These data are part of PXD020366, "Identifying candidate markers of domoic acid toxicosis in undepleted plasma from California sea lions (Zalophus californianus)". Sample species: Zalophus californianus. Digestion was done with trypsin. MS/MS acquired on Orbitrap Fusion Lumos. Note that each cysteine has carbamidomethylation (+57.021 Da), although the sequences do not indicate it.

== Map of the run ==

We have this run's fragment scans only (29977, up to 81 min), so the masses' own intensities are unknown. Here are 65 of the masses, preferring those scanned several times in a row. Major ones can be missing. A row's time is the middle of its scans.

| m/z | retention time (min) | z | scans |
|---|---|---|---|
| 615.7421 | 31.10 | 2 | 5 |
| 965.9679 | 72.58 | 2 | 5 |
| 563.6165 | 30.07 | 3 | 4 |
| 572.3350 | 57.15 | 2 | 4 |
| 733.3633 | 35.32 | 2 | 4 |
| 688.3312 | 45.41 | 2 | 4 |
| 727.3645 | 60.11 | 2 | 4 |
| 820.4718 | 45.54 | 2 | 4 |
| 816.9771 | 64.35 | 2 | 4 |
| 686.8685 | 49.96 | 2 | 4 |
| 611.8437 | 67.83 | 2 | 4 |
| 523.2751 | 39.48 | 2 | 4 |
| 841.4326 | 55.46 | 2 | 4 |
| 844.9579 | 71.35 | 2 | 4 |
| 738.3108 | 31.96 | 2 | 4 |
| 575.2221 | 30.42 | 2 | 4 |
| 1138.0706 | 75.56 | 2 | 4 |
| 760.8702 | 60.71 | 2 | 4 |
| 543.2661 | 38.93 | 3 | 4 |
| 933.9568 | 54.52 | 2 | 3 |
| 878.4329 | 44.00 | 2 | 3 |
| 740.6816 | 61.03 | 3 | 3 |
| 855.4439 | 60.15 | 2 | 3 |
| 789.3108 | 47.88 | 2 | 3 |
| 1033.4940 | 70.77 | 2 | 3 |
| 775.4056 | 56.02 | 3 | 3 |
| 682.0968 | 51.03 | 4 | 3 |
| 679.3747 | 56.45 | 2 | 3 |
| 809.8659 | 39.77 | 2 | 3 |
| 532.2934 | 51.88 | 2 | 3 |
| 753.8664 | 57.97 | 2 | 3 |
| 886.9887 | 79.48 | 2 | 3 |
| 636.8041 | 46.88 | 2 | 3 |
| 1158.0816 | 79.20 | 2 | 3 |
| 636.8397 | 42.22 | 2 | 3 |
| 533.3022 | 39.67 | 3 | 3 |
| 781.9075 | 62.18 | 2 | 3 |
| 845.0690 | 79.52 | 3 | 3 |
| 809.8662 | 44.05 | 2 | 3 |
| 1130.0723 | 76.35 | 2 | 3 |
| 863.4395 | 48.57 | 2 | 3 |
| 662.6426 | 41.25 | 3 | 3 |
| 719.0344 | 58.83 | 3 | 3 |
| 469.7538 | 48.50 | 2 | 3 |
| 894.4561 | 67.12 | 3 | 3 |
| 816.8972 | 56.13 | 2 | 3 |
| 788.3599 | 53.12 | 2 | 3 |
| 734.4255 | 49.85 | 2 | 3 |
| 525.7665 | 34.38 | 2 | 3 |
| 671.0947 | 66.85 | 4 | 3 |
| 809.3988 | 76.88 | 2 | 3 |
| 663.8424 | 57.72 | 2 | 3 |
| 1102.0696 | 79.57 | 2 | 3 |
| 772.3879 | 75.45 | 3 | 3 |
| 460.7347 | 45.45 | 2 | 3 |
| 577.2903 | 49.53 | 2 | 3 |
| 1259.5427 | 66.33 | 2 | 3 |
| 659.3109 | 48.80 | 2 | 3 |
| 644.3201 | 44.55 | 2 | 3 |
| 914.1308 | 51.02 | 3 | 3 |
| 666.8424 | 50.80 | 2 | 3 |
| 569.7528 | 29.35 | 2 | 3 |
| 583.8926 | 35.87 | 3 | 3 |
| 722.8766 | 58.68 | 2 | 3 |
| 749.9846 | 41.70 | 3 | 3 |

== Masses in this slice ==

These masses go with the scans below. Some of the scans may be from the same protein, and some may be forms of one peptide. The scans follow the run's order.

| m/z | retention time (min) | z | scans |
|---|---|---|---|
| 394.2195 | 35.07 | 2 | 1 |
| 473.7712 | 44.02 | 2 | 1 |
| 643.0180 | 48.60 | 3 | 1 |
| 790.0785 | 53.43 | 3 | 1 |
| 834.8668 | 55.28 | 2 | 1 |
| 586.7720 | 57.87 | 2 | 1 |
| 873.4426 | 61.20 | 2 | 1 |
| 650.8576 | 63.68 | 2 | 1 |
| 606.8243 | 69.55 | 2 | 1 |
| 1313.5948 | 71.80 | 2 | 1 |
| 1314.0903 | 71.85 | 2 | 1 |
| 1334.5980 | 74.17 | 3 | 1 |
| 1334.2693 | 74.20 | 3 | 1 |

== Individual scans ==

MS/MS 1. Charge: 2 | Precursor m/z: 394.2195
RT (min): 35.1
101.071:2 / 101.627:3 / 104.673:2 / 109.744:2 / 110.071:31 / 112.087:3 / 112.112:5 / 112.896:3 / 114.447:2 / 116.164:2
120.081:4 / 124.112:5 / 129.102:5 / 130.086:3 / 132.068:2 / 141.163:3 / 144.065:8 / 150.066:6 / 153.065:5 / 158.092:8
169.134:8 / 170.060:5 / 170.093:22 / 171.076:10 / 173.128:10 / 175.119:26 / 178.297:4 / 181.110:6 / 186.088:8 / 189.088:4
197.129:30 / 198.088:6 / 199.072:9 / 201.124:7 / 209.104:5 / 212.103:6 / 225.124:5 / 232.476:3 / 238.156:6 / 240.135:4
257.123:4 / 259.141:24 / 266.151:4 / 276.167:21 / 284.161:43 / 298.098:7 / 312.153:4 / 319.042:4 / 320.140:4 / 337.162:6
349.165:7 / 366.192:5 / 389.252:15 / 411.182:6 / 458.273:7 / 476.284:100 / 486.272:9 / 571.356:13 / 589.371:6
Possible sequences: {"[Gln->pyro-Glu]-QSLSLTR": "near certain, 99%"}
Ion assignments:
101.071:2 "immonium Q" / 101.627:3 "?" / 104.673:2 "?" / 109.744:2 "?" / 110.071:31 "?" / 112.087:3 "immonium R-NH3" / 112.112:5 "?" / 112.896:3 "?" / 114.447:2 "?" / 116.164:2 "?"
120.081:4 "?" / 124.112:5 "?" / 129.102:5 "?" / 130.086:3 "?" / 132.068:2 "?" / 141.163:3 "?" / 144.065:8 "?" / 150.066:6 "?" / 153.065:5 "?" / 158.092:8 "y1-NH3"
169.134:8 "?" / 170.060:5 "?" / 170.093:22 "?" / 171.076:10 "a2" / 173.128:10 "internal SL-CO" / 175.119:26 "y1" / 178.297:4 "?" / 181.110:6 "?" / 186.088:8 "?" / 189.088:4 "?"
197.129:30 "?" / 198.088:6 "?" / 199.072:9 "b2" / 201.124:7 "internal SL" / 209.104:5 "?" / 212.103:6 "?" / 225.124:5 "?" / 232.476:3 "?" / 238.156:6 "?" / 240.135:4 "?"
257.123:4 "?" / 259.141:24 "y2-NH3" / 266.151:4 "?" / 276.167:21 "y2" / 284.161:43 "a3" / 298.098:7 "?" / 312.153:4 "b3" / 319.042:4 "?" / 320.140:4 "?" / 337.162:6 "?"
349.165:7 "?" / 366.192:5 "?" / 389.252:15 "y3" / 411.182:6 "?" / 458.273:7 "y4-H2O" / 476.284:100 "y4" / 486.272:9 "?" / 571.356:13 "y5-H2O" / 589.371:6 "y5"

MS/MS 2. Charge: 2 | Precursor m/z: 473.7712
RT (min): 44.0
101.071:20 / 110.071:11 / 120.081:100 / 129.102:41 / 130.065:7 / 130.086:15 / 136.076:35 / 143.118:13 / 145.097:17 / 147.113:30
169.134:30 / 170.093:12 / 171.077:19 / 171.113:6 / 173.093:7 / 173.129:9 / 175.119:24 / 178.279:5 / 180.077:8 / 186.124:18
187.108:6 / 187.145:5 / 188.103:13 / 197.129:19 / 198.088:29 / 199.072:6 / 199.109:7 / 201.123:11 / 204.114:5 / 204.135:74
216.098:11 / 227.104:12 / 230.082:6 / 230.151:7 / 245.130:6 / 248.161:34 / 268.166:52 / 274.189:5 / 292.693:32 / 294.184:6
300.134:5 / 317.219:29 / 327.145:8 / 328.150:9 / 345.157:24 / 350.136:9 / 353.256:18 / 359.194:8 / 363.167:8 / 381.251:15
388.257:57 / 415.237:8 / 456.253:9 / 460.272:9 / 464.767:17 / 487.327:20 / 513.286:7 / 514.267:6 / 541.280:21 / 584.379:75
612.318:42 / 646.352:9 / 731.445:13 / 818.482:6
Possible sequences: {"QSFPVAIGK": "near certain, 99%"}
Ion assignments:
101.071:20 "a1" / 110.071:11 "?" / 120.081:100 "immonium F" / 129.102:41 "y1-H2O" / 130.065:7 "?" / 130.086:15 "y1-NH3" / 136.076:35 "?" / 143.118:13 "internal VA-CO" / 145.097:17 "?" / 147.113:30 "y1"
169.134:30 "internal PV-CO" / 170.093:12 "?" / 171.077:19 "?" / 171.113:6 "internal VA" / 173.093:7 "?" / 173.129:9 "?" / 175.119:24 "?" / 178.279:5 "?" / 180.077:8 "?" / 186.124:18 "y2-H2O"
187.108:6 "y2-NH3" / 187.145:5 "?" / 188.103:13 "a2" / 197.129:19 "internal PV" / 198.088:29 "b2-H2O" / 199.072:6 "b2-NH3" / 199.109:7 "?" / 201.123:11 "?" / 204.114:5 "?" / 204.135:74 "y2"
216.098:11 "b2" / 227.104:12 "?" / 230.082:6 "?" / 230.151:7 "?" / 245.130:6 "internal FP" / 248.161:34 "?" / 268.166:52 "internal PVA" / 274.189:5 "?" / 292.693:32 "y6²⁺" / 294.184:6 "?"
300.134:5 "?" / 317.219:29 "y3" / 327.145:8 "?" / 328.150:9 "?" / 345.157:24 "b3-H2O" / 350.136:9 "?" / 353.256:18 "?" / 359.194:8 "?" / 363.167:8 "b3" / 381.251:15 "internal PVAI"
388.257:57 "y4" / 415.237:8 "internal FPVA" / 456.253:9 "?" / 460.272:9 "?" / 464.767:17 "parent-H2O²⁺" / 487.327:20 "y5" / 513.286:7 "?" / 514.267:6 "?" / 541.280:21 "b5-H2O" / 584.379:75 "y6"
612.318:42 "b6-H2O" / 646.352:9 "?" / 731.445:13 "y7" / 818.482:6 "y8"

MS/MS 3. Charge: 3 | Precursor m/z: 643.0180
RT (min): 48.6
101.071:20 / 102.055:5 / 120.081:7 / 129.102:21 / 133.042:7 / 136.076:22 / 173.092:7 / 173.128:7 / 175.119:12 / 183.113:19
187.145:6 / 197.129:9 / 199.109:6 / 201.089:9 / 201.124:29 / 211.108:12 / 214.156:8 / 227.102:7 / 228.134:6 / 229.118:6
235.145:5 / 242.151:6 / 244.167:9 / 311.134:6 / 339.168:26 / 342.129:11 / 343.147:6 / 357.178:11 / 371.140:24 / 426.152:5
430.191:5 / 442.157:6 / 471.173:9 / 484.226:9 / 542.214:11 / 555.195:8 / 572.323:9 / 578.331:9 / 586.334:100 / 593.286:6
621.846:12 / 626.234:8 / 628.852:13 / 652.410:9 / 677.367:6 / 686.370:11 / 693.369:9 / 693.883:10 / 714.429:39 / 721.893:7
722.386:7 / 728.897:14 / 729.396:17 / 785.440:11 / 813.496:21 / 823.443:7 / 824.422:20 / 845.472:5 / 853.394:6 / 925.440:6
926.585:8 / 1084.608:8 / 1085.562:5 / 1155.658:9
Possible sequences: no reliable match

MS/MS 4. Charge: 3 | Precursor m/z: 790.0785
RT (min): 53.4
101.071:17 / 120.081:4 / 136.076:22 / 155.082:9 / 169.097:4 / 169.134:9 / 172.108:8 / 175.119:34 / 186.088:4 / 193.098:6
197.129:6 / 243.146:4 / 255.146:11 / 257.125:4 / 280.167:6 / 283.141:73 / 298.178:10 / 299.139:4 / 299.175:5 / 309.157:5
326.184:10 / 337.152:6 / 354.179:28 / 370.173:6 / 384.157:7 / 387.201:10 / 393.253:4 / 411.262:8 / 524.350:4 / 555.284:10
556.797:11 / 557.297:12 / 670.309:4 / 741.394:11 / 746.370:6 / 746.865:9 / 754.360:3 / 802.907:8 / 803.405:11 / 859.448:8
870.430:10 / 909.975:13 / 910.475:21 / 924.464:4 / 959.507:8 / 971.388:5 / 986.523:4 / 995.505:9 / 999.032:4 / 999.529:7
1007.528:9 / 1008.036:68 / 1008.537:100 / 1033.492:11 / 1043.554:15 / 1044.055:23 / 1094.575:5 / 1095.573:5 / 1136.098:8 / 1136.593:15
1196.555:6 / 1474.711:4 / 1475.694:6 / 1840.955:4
Possible sequences: unassigned

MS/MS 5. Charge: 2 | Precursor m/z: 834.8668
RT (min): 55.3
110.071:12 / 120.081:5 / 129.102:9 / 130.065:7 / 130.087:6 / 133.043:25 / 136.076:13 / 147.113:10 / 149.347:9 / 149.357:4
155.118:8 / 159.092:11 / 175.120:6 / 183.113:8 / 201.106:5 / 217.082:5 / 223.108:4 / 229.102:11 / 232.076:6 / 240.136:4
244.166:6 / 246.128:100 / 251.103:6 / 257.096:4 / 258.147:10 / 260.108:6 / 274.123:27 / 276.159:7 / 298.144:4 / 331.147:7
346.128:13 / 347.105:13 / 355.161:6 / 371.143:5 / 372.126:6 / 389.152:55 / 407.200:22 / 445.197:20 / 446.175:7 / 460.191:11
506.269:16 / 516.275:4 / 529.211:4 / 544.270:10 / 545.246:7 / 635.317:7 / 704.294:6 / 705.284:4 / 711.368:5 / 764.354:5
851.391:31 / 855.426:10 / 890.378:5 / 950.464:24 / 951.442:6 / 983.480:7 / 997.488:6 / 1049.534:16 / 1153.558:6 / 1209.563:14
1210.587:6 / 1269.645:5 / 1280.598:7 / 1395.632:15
Possible sequences: {"CLDACVVSEEVMEK": "near certain, 99%"}
Ion assignments:
110.071:12 "?" / 120.081:5 "?" / 129.102:9 "y1-H2O" / 130.065:7 "?" / 130.087:6 "y1-NH3" / 133.043:25 "a1" / 136.076:13 "?" / 147.113:10 "y1" / 149.347:9 "?" / 149.357:4 "?"
155.118:8 "?" / 159.092:11 "?" / 175.120:6 "?" / 183.113:8 "?" / 201.106:5 "?" / 217.082:5 "internal SE" / 223.108:4 "?" / 229.102:11 "?" / 232.076:6 "internal AC" / 240.136:4 "?"
244.166:6 "?" / 246.128:100 "a2" / 251.103:6 "?" / 257.096:4 "?" / 258.147:10 "y2-H2O" / 260.108:6 "internal CV" / 274.123:27 "b2" / 276.159:7 "y2" / 298.144:4 "?" / 331.147:7 "internal ACV"
346.128:13 "internal SEE" / 347.105:13 "internal DAC" / 355.161:6 "?" / 371.143:5 "b3-H2O" / 372.126:6 "?" / 389.152:55 "b3" / 407.200:22 "y3" / 445.197:20 "internal VSEE" / 446.175:7 "internal DACV" / 460.191:11 "b4"
506.269:16 "y4" / 516.275:4 "?" / 529.211:4 "?" / 544.270:10 "?" / 545.246:7 "?" / 635.317:7 "y5" / 704.294:6 "?" / 705.284:4 "?" / 711.368:5 "?" / 764.354:5 "y6"
851.391:31 "y7" / 855.426:10 "?" / 890.378:5 "?" / 950.464:24 "y8" / 951.442:6 "?" / 983.480:7 "?" / 997.488:6 "?" / 1049.534:16 "y9" / 1153.558:6 "?" / 1209.563:14 "y10"
1210.587:6 "?" / 1269.645:5 "?" / 1280.598:7 "y11" / 1395.632:15 "y12"

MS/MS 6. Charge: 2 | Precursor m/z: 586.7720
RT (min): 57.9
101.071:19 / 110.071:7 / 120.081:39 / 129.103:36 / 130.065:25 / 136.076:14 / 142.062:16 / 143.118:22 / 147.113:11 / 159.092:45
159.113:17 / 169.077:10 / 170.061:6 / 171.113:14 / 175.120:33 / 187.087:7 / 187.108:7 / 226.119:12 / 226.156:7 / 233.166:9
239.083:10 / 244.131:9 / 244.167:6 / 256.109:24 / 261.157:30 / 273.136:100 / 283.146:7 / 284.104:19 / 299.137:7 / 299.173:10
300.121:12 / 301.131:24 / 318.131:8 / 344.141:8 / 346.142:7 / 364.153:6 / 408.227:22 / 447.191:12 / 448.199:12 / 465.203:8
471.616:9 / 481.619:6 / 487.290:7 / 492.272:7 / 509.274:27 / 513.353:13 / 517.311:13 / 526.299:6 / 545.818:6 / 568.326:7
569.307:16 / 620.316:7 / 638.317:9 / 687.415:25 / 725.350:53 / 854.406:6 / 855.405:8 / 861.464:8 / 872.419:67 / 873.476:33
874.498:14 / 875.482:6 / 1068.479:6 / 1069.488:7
Possible sequences: {"NWFSETFNK": "near certain, 99%"}
Ion assignments:
101.071:19 "?" / 110.071:7 "?" / 120.081:39 "immonium F" / 129.103:36 "y1-H2O" / 130.065:25 "?" / 136.076:14 "?" / 142.062:16 "?" / 143.118:22 "?" / 147.113:11 "y1" / 159.092:45 "immonium W"
159.113:17 "?" / 169.077:10 "?" / 170.061:6 "?" / 171.113:14 "?" / 175.120:33 "?" / 187.087:7 "?" / 187.108:7 "?" / 226.119:12 "?" / 226.156:7 "?" / 233.166:9 "?"
239.083:10 "?" / 244.131:9 "y2-NH3" / 244.167:6 "?" / 256.109:24 "?" / 261.157:30 "y2" / 273.136:100 "a2" / 283.146:7 "?" / 284.104:19 "b2-NH3" / 299.137:7 "?" / 299.173:10 "?"
300.121:12 "internal SET-H2O" / 301.131:24 "b2" / 318.131:8 "internal SET" / 344.141:8 "?" / 346.142:7 "internal FSE-H2O" / 364.153:6 "internal FSE" / 408.227:22 "y3" / 447.191:12 "?" / 448.199:12 "b3" / 465.203:8 "internal FSET"
471.616:9 "?" / 481.619:6 "?" / 487.290:7 "?" / 492.272:7 "?" / 509.274:27 "y4" / 513.353:13 "?" / 517.311:13 "?" / 526.299:6 "?" / 545.818:6 "?" / 568.326:7 "?"
569.307:16 "?" / 620.316:7 "?" / 638.317:9 "y5" / 687.415:25 "?" / 725.350:53 "y6" / 854.406:6 "y7-H2O" / 855.405:8 "?" / 861.464:8 "?" / 872.419:67 "y7" / 873.476:33 "?"
874.498:14 "?" / 875.482:6 "?" / 1068.479:6 "?" / 1069.488:7 "?"

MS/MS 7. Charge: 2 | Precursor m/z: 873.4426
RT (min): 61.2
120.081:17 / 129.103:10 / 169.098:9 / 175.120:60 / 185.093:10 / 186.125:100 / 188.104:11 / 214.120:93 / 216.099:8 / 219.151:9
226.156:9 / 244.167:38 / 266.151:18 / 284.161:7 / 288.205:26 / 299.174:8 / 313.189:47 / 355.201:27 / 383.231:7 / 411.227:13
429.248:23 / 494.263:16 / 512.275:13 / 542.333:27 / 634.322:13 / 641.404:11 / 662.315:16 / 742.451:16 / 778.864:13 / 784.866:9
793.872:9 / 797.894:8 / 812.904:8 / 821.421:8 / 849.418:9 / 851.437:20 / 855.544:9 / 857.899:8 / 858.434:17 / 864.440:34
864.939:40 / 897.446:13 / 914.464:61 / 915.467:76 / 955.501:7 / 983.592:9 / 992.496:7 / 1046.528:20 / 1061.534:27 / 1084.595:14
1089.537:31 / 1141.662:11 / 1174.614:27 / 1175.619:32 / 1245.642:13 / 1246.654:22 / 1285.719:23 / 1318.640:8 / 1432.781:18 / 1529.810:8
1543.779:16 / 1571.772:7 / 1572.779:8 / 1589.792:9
Possible sequences: not identified

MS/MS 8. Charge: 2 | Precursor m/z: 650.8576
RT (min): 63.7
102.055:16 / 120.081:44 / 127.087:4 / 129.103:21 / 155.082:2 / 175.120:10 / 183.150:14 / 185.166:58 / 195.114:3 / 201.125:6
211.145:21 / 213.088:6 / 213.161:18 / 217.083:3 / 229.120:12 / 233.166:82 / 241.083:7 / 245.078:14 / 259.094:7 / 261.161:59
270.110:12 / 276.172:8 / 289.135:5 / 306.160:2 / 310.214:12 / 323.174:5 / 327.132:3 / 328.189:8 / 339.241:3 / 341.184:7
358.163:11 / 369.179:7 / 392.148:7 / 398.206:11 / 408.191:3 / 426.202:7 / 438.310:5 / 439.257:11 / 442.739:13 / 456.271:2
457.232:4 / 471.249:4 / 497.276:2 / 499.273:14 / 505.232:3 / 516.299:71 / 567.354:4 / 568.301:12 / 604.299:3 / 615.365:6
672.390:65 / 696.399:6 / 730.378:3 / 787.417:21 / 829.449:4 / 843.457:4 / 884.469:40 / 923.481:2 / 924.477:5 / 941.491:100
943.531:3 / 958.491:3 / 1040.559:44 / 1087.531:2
Possible sequences: {"FLVGPDGVPIMR": "near certain, 99%"}
Ion assignments:
102.055:16 "?" / 120.081:44 "immonium F" / 127.087:4 "internal GP-CO" / 129.103:21 "?" / 155.082:2 "internal GP" / 175.120:10 "y1" / 183.150:14 "internal PI-CO" / 185.166:58 "internal LV-CO" / 195.114:3 "?" / 201.125:6 "?"
211.145:21 "internal PI" / 213.088:6 "internal PD" / 213.161:18 "internal LV" / 217.083:3 "?" / 229.120:12 "?" / 233.166:82 "a2" / 241.083:7 "?" / 245.078:14 "?" / 259.094:7 "?" / 261.161:59 "b2"
270.110:12 "internal GPD" / 276.172:8 "?" / 289.135:5 "y2-NH3" / 306.160:2 "y2" / 310.214:12 "internal VPI" / 323.174:5 "?" / 327.132:3 "internal GPDG" / 328.189:8 "y6-NH3²⁺" / 339.241:3 "?" / 341.184:7 "?"
358.163:11 "?" / 369.179:7 "internal VGPD" / 392.148:7 "?" / 398.206:11 "?" / 408.191:3 "?" / 426.202:7 "?" / 438.310:5 "?" / 439.257:11 "?" / 442.739:13 "y8²⁺" / 456.271:2 "?"
457.232:4 "?" / 471.249:4 "y9²⁺" / 497.276:2 "?" / 499.273:14 "y4-NH3" / 505.232:3 "?" / 516.299:71 "y4" / 567.354:4 "?" / 568.301:12 "?" / 604.299:3 "?" / 615.365:6 "y5"
672.390:65 "y6" / 696.399:6 "?" / 730.378:3 "?" / 787.417:21 "y7" / 829.449:4 "?" / 843.457:4 "?" / 884.469:40 "y8" / 923.481:2 "y9-H2O" / 924.477:5 "?" / 941.491:100 "y9"
943.531:3 "?" / 958.491:3 "?" / 1040.559:44 "y10" / 1087.531:2 "?"

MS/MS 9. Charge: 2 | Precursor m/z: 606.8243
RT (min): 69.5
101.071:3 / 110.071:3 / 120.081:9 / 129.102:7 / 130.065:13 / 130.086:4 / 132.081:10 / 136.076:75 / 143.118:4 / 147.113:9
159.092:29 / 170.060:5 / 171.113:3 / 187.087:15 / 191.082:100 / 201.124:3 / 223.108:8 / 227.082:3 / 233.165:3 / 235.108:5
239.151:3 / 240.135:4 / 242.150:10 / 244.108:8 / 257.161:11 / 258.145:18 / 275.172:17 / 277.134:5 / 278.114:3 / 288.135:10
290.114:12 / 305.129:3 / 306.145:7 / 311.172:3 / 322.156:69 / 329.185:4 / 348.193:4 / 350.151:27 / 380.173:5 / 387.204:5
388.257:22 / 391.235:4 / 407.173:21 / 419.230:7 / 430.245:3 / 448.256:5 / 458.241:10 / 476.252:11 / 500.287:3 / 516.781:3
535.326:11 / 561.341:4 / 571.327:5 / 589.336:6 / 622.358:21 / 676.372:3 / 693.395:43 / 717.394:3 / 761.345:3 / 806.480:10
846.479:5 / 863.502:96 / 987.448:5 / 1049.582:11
Possible sequences: {"YWGIASFLQK": "near certain, 99%"}
Ion assignments:
101.071:3 "immonium Q" / 110.071:3 "?" / 120.081:9 "immonium F" / 129.102:7 "y1-H2O" / 130.065:13 "?" / 130.086:4 "y1-NH3" / 132.081:10 "?" / 136.076:75 "immonium Y" / 143.118:4 "internal GI-CO" / 147.113:9 "y1"
159.092:29 "immonium W" / 170.060:5 "?" / 171.113:3 "internal GI" / 187.087:15 "?" / 191.082:100 "?" / 201.124:3 "?" / 223.108:8 "?" / 227.082:3 "?" / 233.165:3 "?" / 235.108:5 "internal SF"
239.151:3 "?" / 240.135:4 "?" / 242.150:10 "internal LQ" / 244.108:8 "internal WG" / 257.161:11 "y2-H2O" / 258.145:18 "y2-NH3" / 275.172:17 "y2" / 277.134:5 "?" / 278.114:3 "?" / 288.135:10 "internal ASF-H2O"
290.114:12 "?" / 305.129:3 "?" / 306.145:7 "internal ASF" / 311.172:3 "?" / 322.156:69 "a2" / 329.185:4 "internal GIAS" / 348.193:4 "internal SFL" / 350.151:27 "b2" / 380.173:5 "?" / 387.204:5 "?"
388.257:22 "y3" / 391.235:4 "?" / 407.173:21 "b3" / 419.230:7 "internal IASF" / 430.245:3 "?" / 448.256:5 "?" / 458.241:10 "?" / 476.252:11 "internal SFLQ" / 500.287:3 "?" / 516.781:3 "y9-NH3²⁺"
535.326:11 "y4" / 561.341:4 "?" / 571.327:5 "?" / 589.336:6 "?" / 622.358:21 "y5" / 676.372:3 "y6-NH3" / 693.395:43 "y6" / 717.394:3 "?" / 761.345:3 "?" / 806.480:10 "y7"
846.479:5 "y8-NH3" / 863.502:96 "y8" / 987.448:5 "?" / 1049.582:11 "y9"

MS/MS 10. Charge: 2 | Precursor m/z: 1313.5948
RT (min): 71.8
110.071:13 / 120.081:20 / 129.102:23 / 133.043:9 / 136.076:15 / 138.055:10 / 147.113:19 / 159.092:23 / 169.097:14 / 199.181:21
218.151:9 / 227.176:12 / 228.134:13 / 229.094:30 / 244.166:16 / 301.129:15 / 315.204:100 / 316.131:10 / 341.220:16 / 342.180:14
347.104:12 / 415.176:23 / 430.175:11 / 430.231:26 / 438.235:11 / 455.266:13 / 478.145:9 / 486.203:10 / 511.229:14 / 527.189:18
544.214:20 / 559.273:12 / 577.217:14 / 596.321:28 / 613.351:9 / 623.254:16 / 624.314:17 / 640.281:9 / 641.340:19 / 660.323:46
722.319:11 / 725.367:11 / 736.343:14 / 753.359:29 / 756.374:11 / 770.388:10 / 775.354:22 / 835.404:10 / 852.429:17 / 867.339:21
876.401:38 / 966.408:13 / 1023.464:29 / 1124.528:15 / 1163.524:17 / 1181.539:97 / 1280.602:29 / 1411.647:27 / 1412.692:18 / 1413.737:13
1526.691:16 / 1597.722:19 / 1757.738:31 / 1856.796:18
Possible sequences: {"LLNNWEVCADMVGTFTDTEDPAK": "near certain, 99%"}
Ion assignments:
110.071:13 "?" / 120.081:20 "immonium F" / 129.102:23 "y1-H2O" / 133.043:9 "immonium C(cam)" / 136.076:15 "?" / 138.055:10 "?" / 147.113:19 "y1" / 159.092:23 "immonium W" / 169.097:14 "internal PA" / 199.181:21 "a2"
218.151:9 "y2" / 227.176:12 "b2" / 228.134:13 "internal LN" / 229.094:30 "internal NN" / 244.166:16 "?" / 301.129:15 "internal NW" / 315.204:100 "y3" / 316.131:10 "internal WE" / 341.220:16 "b3" / 342.180:14 "internal LNN"
347.104:12 "internal CAD" / 415.176:23 "internal NNW" / 430.175:11 "internal NWE" / 430.231:26 "y4" / 438.235:11 "b4-NH3" / 455.266:13 "b4" / 478.145:9 "internal CADM" / 486.203:10 "?" / 511.229:14 "?" / 527.189:18 "?"
544.214:20 "internal NNWE" / 559.273:12 "y5" / 577.217:14 "?" / 596.321:28 "?" / 613.351:9 "a5" / 623.254:16 "?" / 624.314:17 "b5-NH3" / 640.281:9 "?" / 641.340:19 "b5" / 660.323:46 "y6"
722.319:11 "?" / 725.367:11 "?" / 736.343:14 "?" / 753.359:29 "b6-NH3" / 756.374:11 "?" / 770.388:10 "b6" / 775.354:22 "y7" / 835.404:10 "?" / 852.429:17 "b7-NH3" / 867.339:21 "?"
876.401:38 "y8" / 966.408:13 "?" / 1023.464:29 "y9" / 1124.528:15 "y10" / 1163.524:17 "y11-H2O" / 1181.539:97 "y11" / 1280.602:29 "y12" / 1411.647:27 "y13" / 1412.692:18 "?" / 1413.737:13 "?"
1526.691:16 "y14" / 1597.722:19 "y15" / 1757.738:31 "y16" / 1856.796:18 "y17"

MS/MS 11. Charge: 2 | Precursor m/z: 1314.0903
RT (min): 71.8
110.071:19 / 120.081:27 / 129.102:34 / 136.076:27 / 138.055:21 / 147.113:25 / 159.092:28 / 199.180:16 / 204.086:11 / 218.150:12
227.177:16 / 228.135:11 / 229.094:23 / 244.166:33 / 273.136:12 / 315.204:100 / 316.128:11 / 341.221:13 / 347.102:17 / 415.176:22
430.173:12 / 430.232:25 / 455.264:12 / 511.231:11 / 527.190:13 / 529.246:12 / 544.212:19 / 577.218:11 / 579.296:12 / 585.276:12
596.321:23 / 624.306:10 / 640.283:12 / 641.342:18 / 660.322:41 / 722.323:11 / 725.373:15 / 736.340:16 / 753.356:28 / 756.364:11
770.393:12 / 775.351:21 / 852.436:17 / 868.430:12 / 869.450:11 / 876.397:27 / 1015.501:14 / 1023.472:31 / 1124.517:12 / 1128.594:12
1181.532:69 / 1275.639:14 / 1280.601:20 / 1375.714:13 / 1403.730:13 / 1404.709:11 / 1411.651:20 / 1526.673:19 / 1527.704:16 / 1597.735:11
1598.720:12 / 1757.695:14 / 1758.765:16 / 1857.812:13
Possible sequences: {"LLNNWEVCADMVGTFTDTEDPAK via the M+1 peak": "near certain, 99%"}
Ion assignments:
110.071:19 "?" / 120.081:27 "immonium F" / 129.102:34 "y1-H2O" / 136.076:27 "?" / 138.055:21 "?" / 147.113:25 "y1" / 159.092:28 "immonium W" / 199.180:16 "a2" / 204.086:11 "?" / 218.150:12 "y2"
227.177:16 "b2" / 228.135:11 "internal LN" / 229.094:23 "internal NN" / 244.166:33 "?" / 273.136:12 "?" / 315.204:100 "y3" / 316.128:11 "internal WE" / 341.221:13 "b3" / 347.102:17 "internal CAD" / 415.176:22 "internal NNW"
430.173:12 "internal NWE" / 430.232:25 "y4" / 455.264:12 "b4" / 511.231:11 "?" / 527.190:13 "?" / 529.246:12 "internal NWEV" / 544.212:19 "?" / 577.218:11 "?" / 579.296:12 "?" / 585.276:12 "?"
596.321:23 "?" / 624.306:10 "?" / 640.283:12 "?" / 641.342:18 "b5" / 660.322:41 "y6" / 722.323:11 "?" / 725.373:15 "?" / 736.340:16 "?" / 753.356:28 "b6-NH3" / 756.364:11 "?"
770.393:12 "b6" / 775.351:21 "y7" / 852.436:17 "b7-NH3" / 868.430:12 "?" / 869.450:11 "b7" / 876.397:27 "y8" / 1015.501:14 "?" / 1023.472:31 "y9" / 1124.517:12 "y10" / 1128.594:12 "?"
1181.532:69 "y11" / 1275.639:14 "?" / 1280.601:20 "y12" / 1375.714:13 "?" / 1403.730:13 "?" / 1404.709:11 "?" / 1411.651:20 "y13" / 1526.673:19 "y14" / 1527.704:16 "?" / 1597.735:11 "y15"
1598.720:12 "?" / 1757.695:14 "?" / 1758.765:16 "?" / 1857.812:13 "?"

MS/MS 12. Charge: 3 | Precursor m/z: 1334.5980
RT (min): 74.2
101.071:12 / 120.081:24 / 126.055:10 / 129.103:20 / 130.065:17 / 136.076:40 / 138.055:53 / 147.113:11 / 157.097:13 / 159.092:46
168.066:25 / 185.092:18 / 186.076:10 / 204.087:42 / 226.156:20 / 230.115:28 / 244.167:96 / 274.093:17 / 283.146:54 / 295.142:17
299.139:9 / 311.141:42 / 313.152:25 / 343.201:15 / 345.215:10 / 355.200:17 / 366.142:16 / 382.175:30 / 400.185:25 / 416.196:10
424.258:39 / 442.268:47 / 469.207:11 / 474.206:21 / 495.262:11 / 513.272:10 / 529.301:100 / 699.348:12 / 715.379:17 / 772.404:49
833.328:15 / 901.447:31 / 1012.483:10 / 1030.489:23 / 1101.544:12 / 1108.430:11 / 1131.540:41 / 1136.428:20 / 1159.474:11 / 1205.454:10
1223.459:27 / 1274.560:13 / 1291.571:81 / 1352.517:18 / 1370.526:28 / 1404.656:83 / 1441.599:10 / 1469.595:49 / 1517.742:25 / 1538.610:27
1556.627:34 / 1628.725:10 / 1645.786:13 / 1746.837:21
Possible sequences: {"YFYYSCDHSFVSPSQSLWTQIICTEEGWSPTPK via the M+1 peak": "very likely, 95%"}
Ion assignments:
101.071:12 "immonium Q" / 120.081:24 "immonium F" / 126.055:10 "?" / 129.103:20 "y1-H2O" / 130.065:17 "?" / 136.076:40 "immonium Y" / 138.055:53 "?" / 147.113:11 "y1" / 157.097:13 "internal SP-CO" / 159.092:46 "immonium W"
168.066:25 "?" / 185.092:18 "internal SP" / 186.076:10 "?" / 204.087:42 "?" / 226.156:20 "y2-H2O" / 230.115:28 "internal TQ" / 244.167:96 "y2" / 274.093:17 "?" / 283.146:54 "a2" / 295.142:17 "internal PSQ-H2O"
299.139:9 "?" / 311.141:42 "b2" / 313.152:25 "internal PSQ" / 343.201:15 "internal TQI" / 345.215:10 "y3" / 355.200:17 "?" / 366.142:16 "?" / 382.175:30 "?" / 400.185:25 "internal SPSQ" / 416.196:10 "internal WTQ"
424.258:39 "y4-H2O" / 442.268:47 "y4" / 469.207:11 "?" / 474.206:21 "b3" / 495.262:11 "?" / 513.272:10 "internal PSQSL" / 529.301:100 "y5" / 699.348:12 "internal PSQSLW" / 715.379:17 "y6" / 772.404:49 "y7"
833.328:15 "?" / 901.447:31 "y8" / 1012.483:10 "y9-H2O" / 1030.489:23 "y9" / 1101.544:12 "?" / 1108.430:11 "a8" / 1131.540:41 "y10" / 1136.428:20 "b8" / 1159.474:11 "?" / 1205.454:10 "b9-H2O"
1223.459:27 "b9" / 1274.560:13 "?" / 1291.571:81 "y11" / 1352.517:18 "b10-H2O" / 1370.526:28 "b10" / 1404.656:83 "y12" / 1441.599:10 "a11" / 1469.595:49 "b11" / 1517.742:25 "y13" / 1538.610:27 "b12-H2O"
1556.627:34 "b12" / 1628.725:10 "?" / 1645.786:13 "y14" / 1746.837:21 "y15"

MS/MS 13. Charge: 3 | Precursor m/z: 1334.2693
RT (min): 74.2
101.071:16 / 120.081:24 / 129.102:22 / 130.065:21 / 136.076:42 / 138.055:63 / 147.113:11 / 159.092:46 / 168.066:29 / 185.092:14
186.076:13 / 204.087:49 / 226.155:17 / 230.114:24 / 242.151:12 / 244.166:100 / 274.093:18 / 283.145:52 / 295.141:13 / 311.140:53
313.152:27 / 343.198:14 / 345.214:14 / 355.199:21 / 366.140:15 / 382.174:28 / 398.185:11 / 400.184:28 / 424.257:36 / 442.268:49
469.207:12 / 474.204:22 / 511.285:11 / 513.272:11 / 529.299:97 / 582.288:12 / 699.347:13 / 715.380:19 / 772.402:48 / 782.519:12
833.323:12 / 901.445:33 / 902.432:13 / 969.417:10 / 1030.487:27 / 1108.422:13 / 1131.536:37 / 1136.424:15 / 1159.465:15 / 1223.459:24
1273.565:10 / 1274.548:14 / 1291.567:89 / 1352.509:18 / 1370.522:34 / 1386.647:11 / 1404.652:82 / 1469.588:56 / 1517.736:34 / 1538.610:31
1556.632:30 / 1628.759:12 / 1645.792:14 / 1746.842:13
Possible sequences: {"YFYYSCDHSFVSPSQSLWTQIICTEEGWSPTPK": "near certain, 99%"}
Ion assignments:
101.071:16 "immonium Q" / 120.081:24 "immonium F" / 129.102:22 "y1-H2O" / 130.065:21 "?" / 136.076:42 "immonium Y" / 138.055:63 "?" / 147.113:11 "y1" / 159.092:46 "immonium W" / 168.066:29 "?" / 185.092:14 "internal SP"
186.076:13 "?" / 204.087:49 "?" / 226.155:17 "y2-H2O" / 230.114:24 "internal TQ" / 242.151:12 "internal QI" / 244.166:100 "y2" / 274.093:18 "?" / 283.145:52 "a2" / 295.141:13 "internal PSQ-H2O" / 311.140:53 "b2"
313.152:27 "internal PSQ" / 343.198:14 "internal TQI" / 345.214:14 "y3" / 355.199:21 "?" / 366.140:15 "?" / 382.174:28 "?" / 398.185:11 "?" / 400.184:28 "internal SPSQ" / 424.257:36 "y4-H2O" / 442.268:49 "y4"
469.207:12 "?" / 474.204:22 "b3" / 511.285:11 "y5-H2O" / 513.272:11 "internal PSQSL" / 529.299:97 "y5" / 582.288:12 "?" / 699.347:13 "internal PSQSLW" / 715.380:19 "y6" / 772.402:48 "y7" / 782.519:12 "?"
833.323:12 "?" / 901.445:33 "y8" / 902.432:13 "?" / 969.417:10 "?" / 1030.487:27 "y9" / 1108.422:13 "a8" / 1131.536:37 "y10" / 1136.424:15 "b8" / 1159.465:15 "?" / 1223.459:24 "b9"
1273.565:10 "y11-H2O" / 1274.548:14 "y11-NH3" / 1291.567:89 "y11" / 1352.509:18 "b10-H2O" / 1370.522:34 "b10" / 1386.647:11 "y12-H2O" / 1404.652:82 "y12" / 1469.588:56 "b11" / 1517.736:34 "y13" / 1538.610:31 "b12-H2O"
1556.632:30 "b12" / 1628.759:12 "y14-NH3" / 1645.792:14 "y14" / 1746.842:13 "y15"

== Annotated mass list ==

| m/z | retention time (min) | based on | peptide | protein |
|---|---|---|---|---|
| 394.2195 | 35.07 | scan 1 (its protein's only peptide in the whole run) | [Gln->pyro-Glu]-QSLSLTR | KIFC2 (rests on one peptide) |
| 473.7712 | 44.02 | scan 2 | QSFPVAIGK | Complement factor H-related protein 2-like isoform X1 (A0A6J2EMQ2) |
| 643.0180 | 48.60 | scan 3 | unknown | - |
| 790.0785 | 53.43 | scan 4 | unknown | - |
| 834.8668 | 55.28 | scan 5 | CLDACVVSEEVMEK | Complement factor H-related protein 2-like isoform X1 (A0A6J2EMQ2) |
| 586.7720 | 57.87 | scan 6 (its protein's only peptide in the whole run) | NWFSETFNK | APOC1 (rests on one peptide) |
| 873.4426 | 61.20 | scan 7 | unknown | - |
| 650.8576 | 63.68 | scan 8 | FLVGPDGVPIMR | GPX3 |
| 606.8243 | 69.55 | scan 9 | YWGIASFLQK | RBP4 |
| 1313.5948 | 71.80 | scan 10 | LLNNWEVCADMVGTFTDTEDPAK | RBP4 |
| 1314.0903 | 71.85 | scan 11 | LLNNWEVCADMVGTFTDTEDPAK via the M+1 peak | RBP4 |
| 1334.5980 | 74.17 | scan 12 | YFYYSCDHSFVSPSQSLWTQIICTEEGWSPTPK via the M+1 peak | Complement factor H-related protein 2-like isoform X1 (A0A6J2EMQ2) |
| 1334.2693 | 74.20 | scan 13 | YFYYSCDHSFVSPSQSLWTQIICTEEGWSPTPK | Complement factor H-related protein 2-like isoform X1 (A0A6J2EMQ2) |

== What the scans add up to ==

- Scans 2, 5, 12 and 13: 3 peptides of Complement factor H-related protein 2-like isoform X1 (LOC113932855, A0A6J2EMQ2). These scans cover residues 41-82 and 203-216 of its 269 residues.
- Scans 9, 10 and 11: 2 peptides of Retinol-binding protein (RBP4, A0A6J2D9M0). These scans cover residues 81-103 and 108-117 of its 201 residues.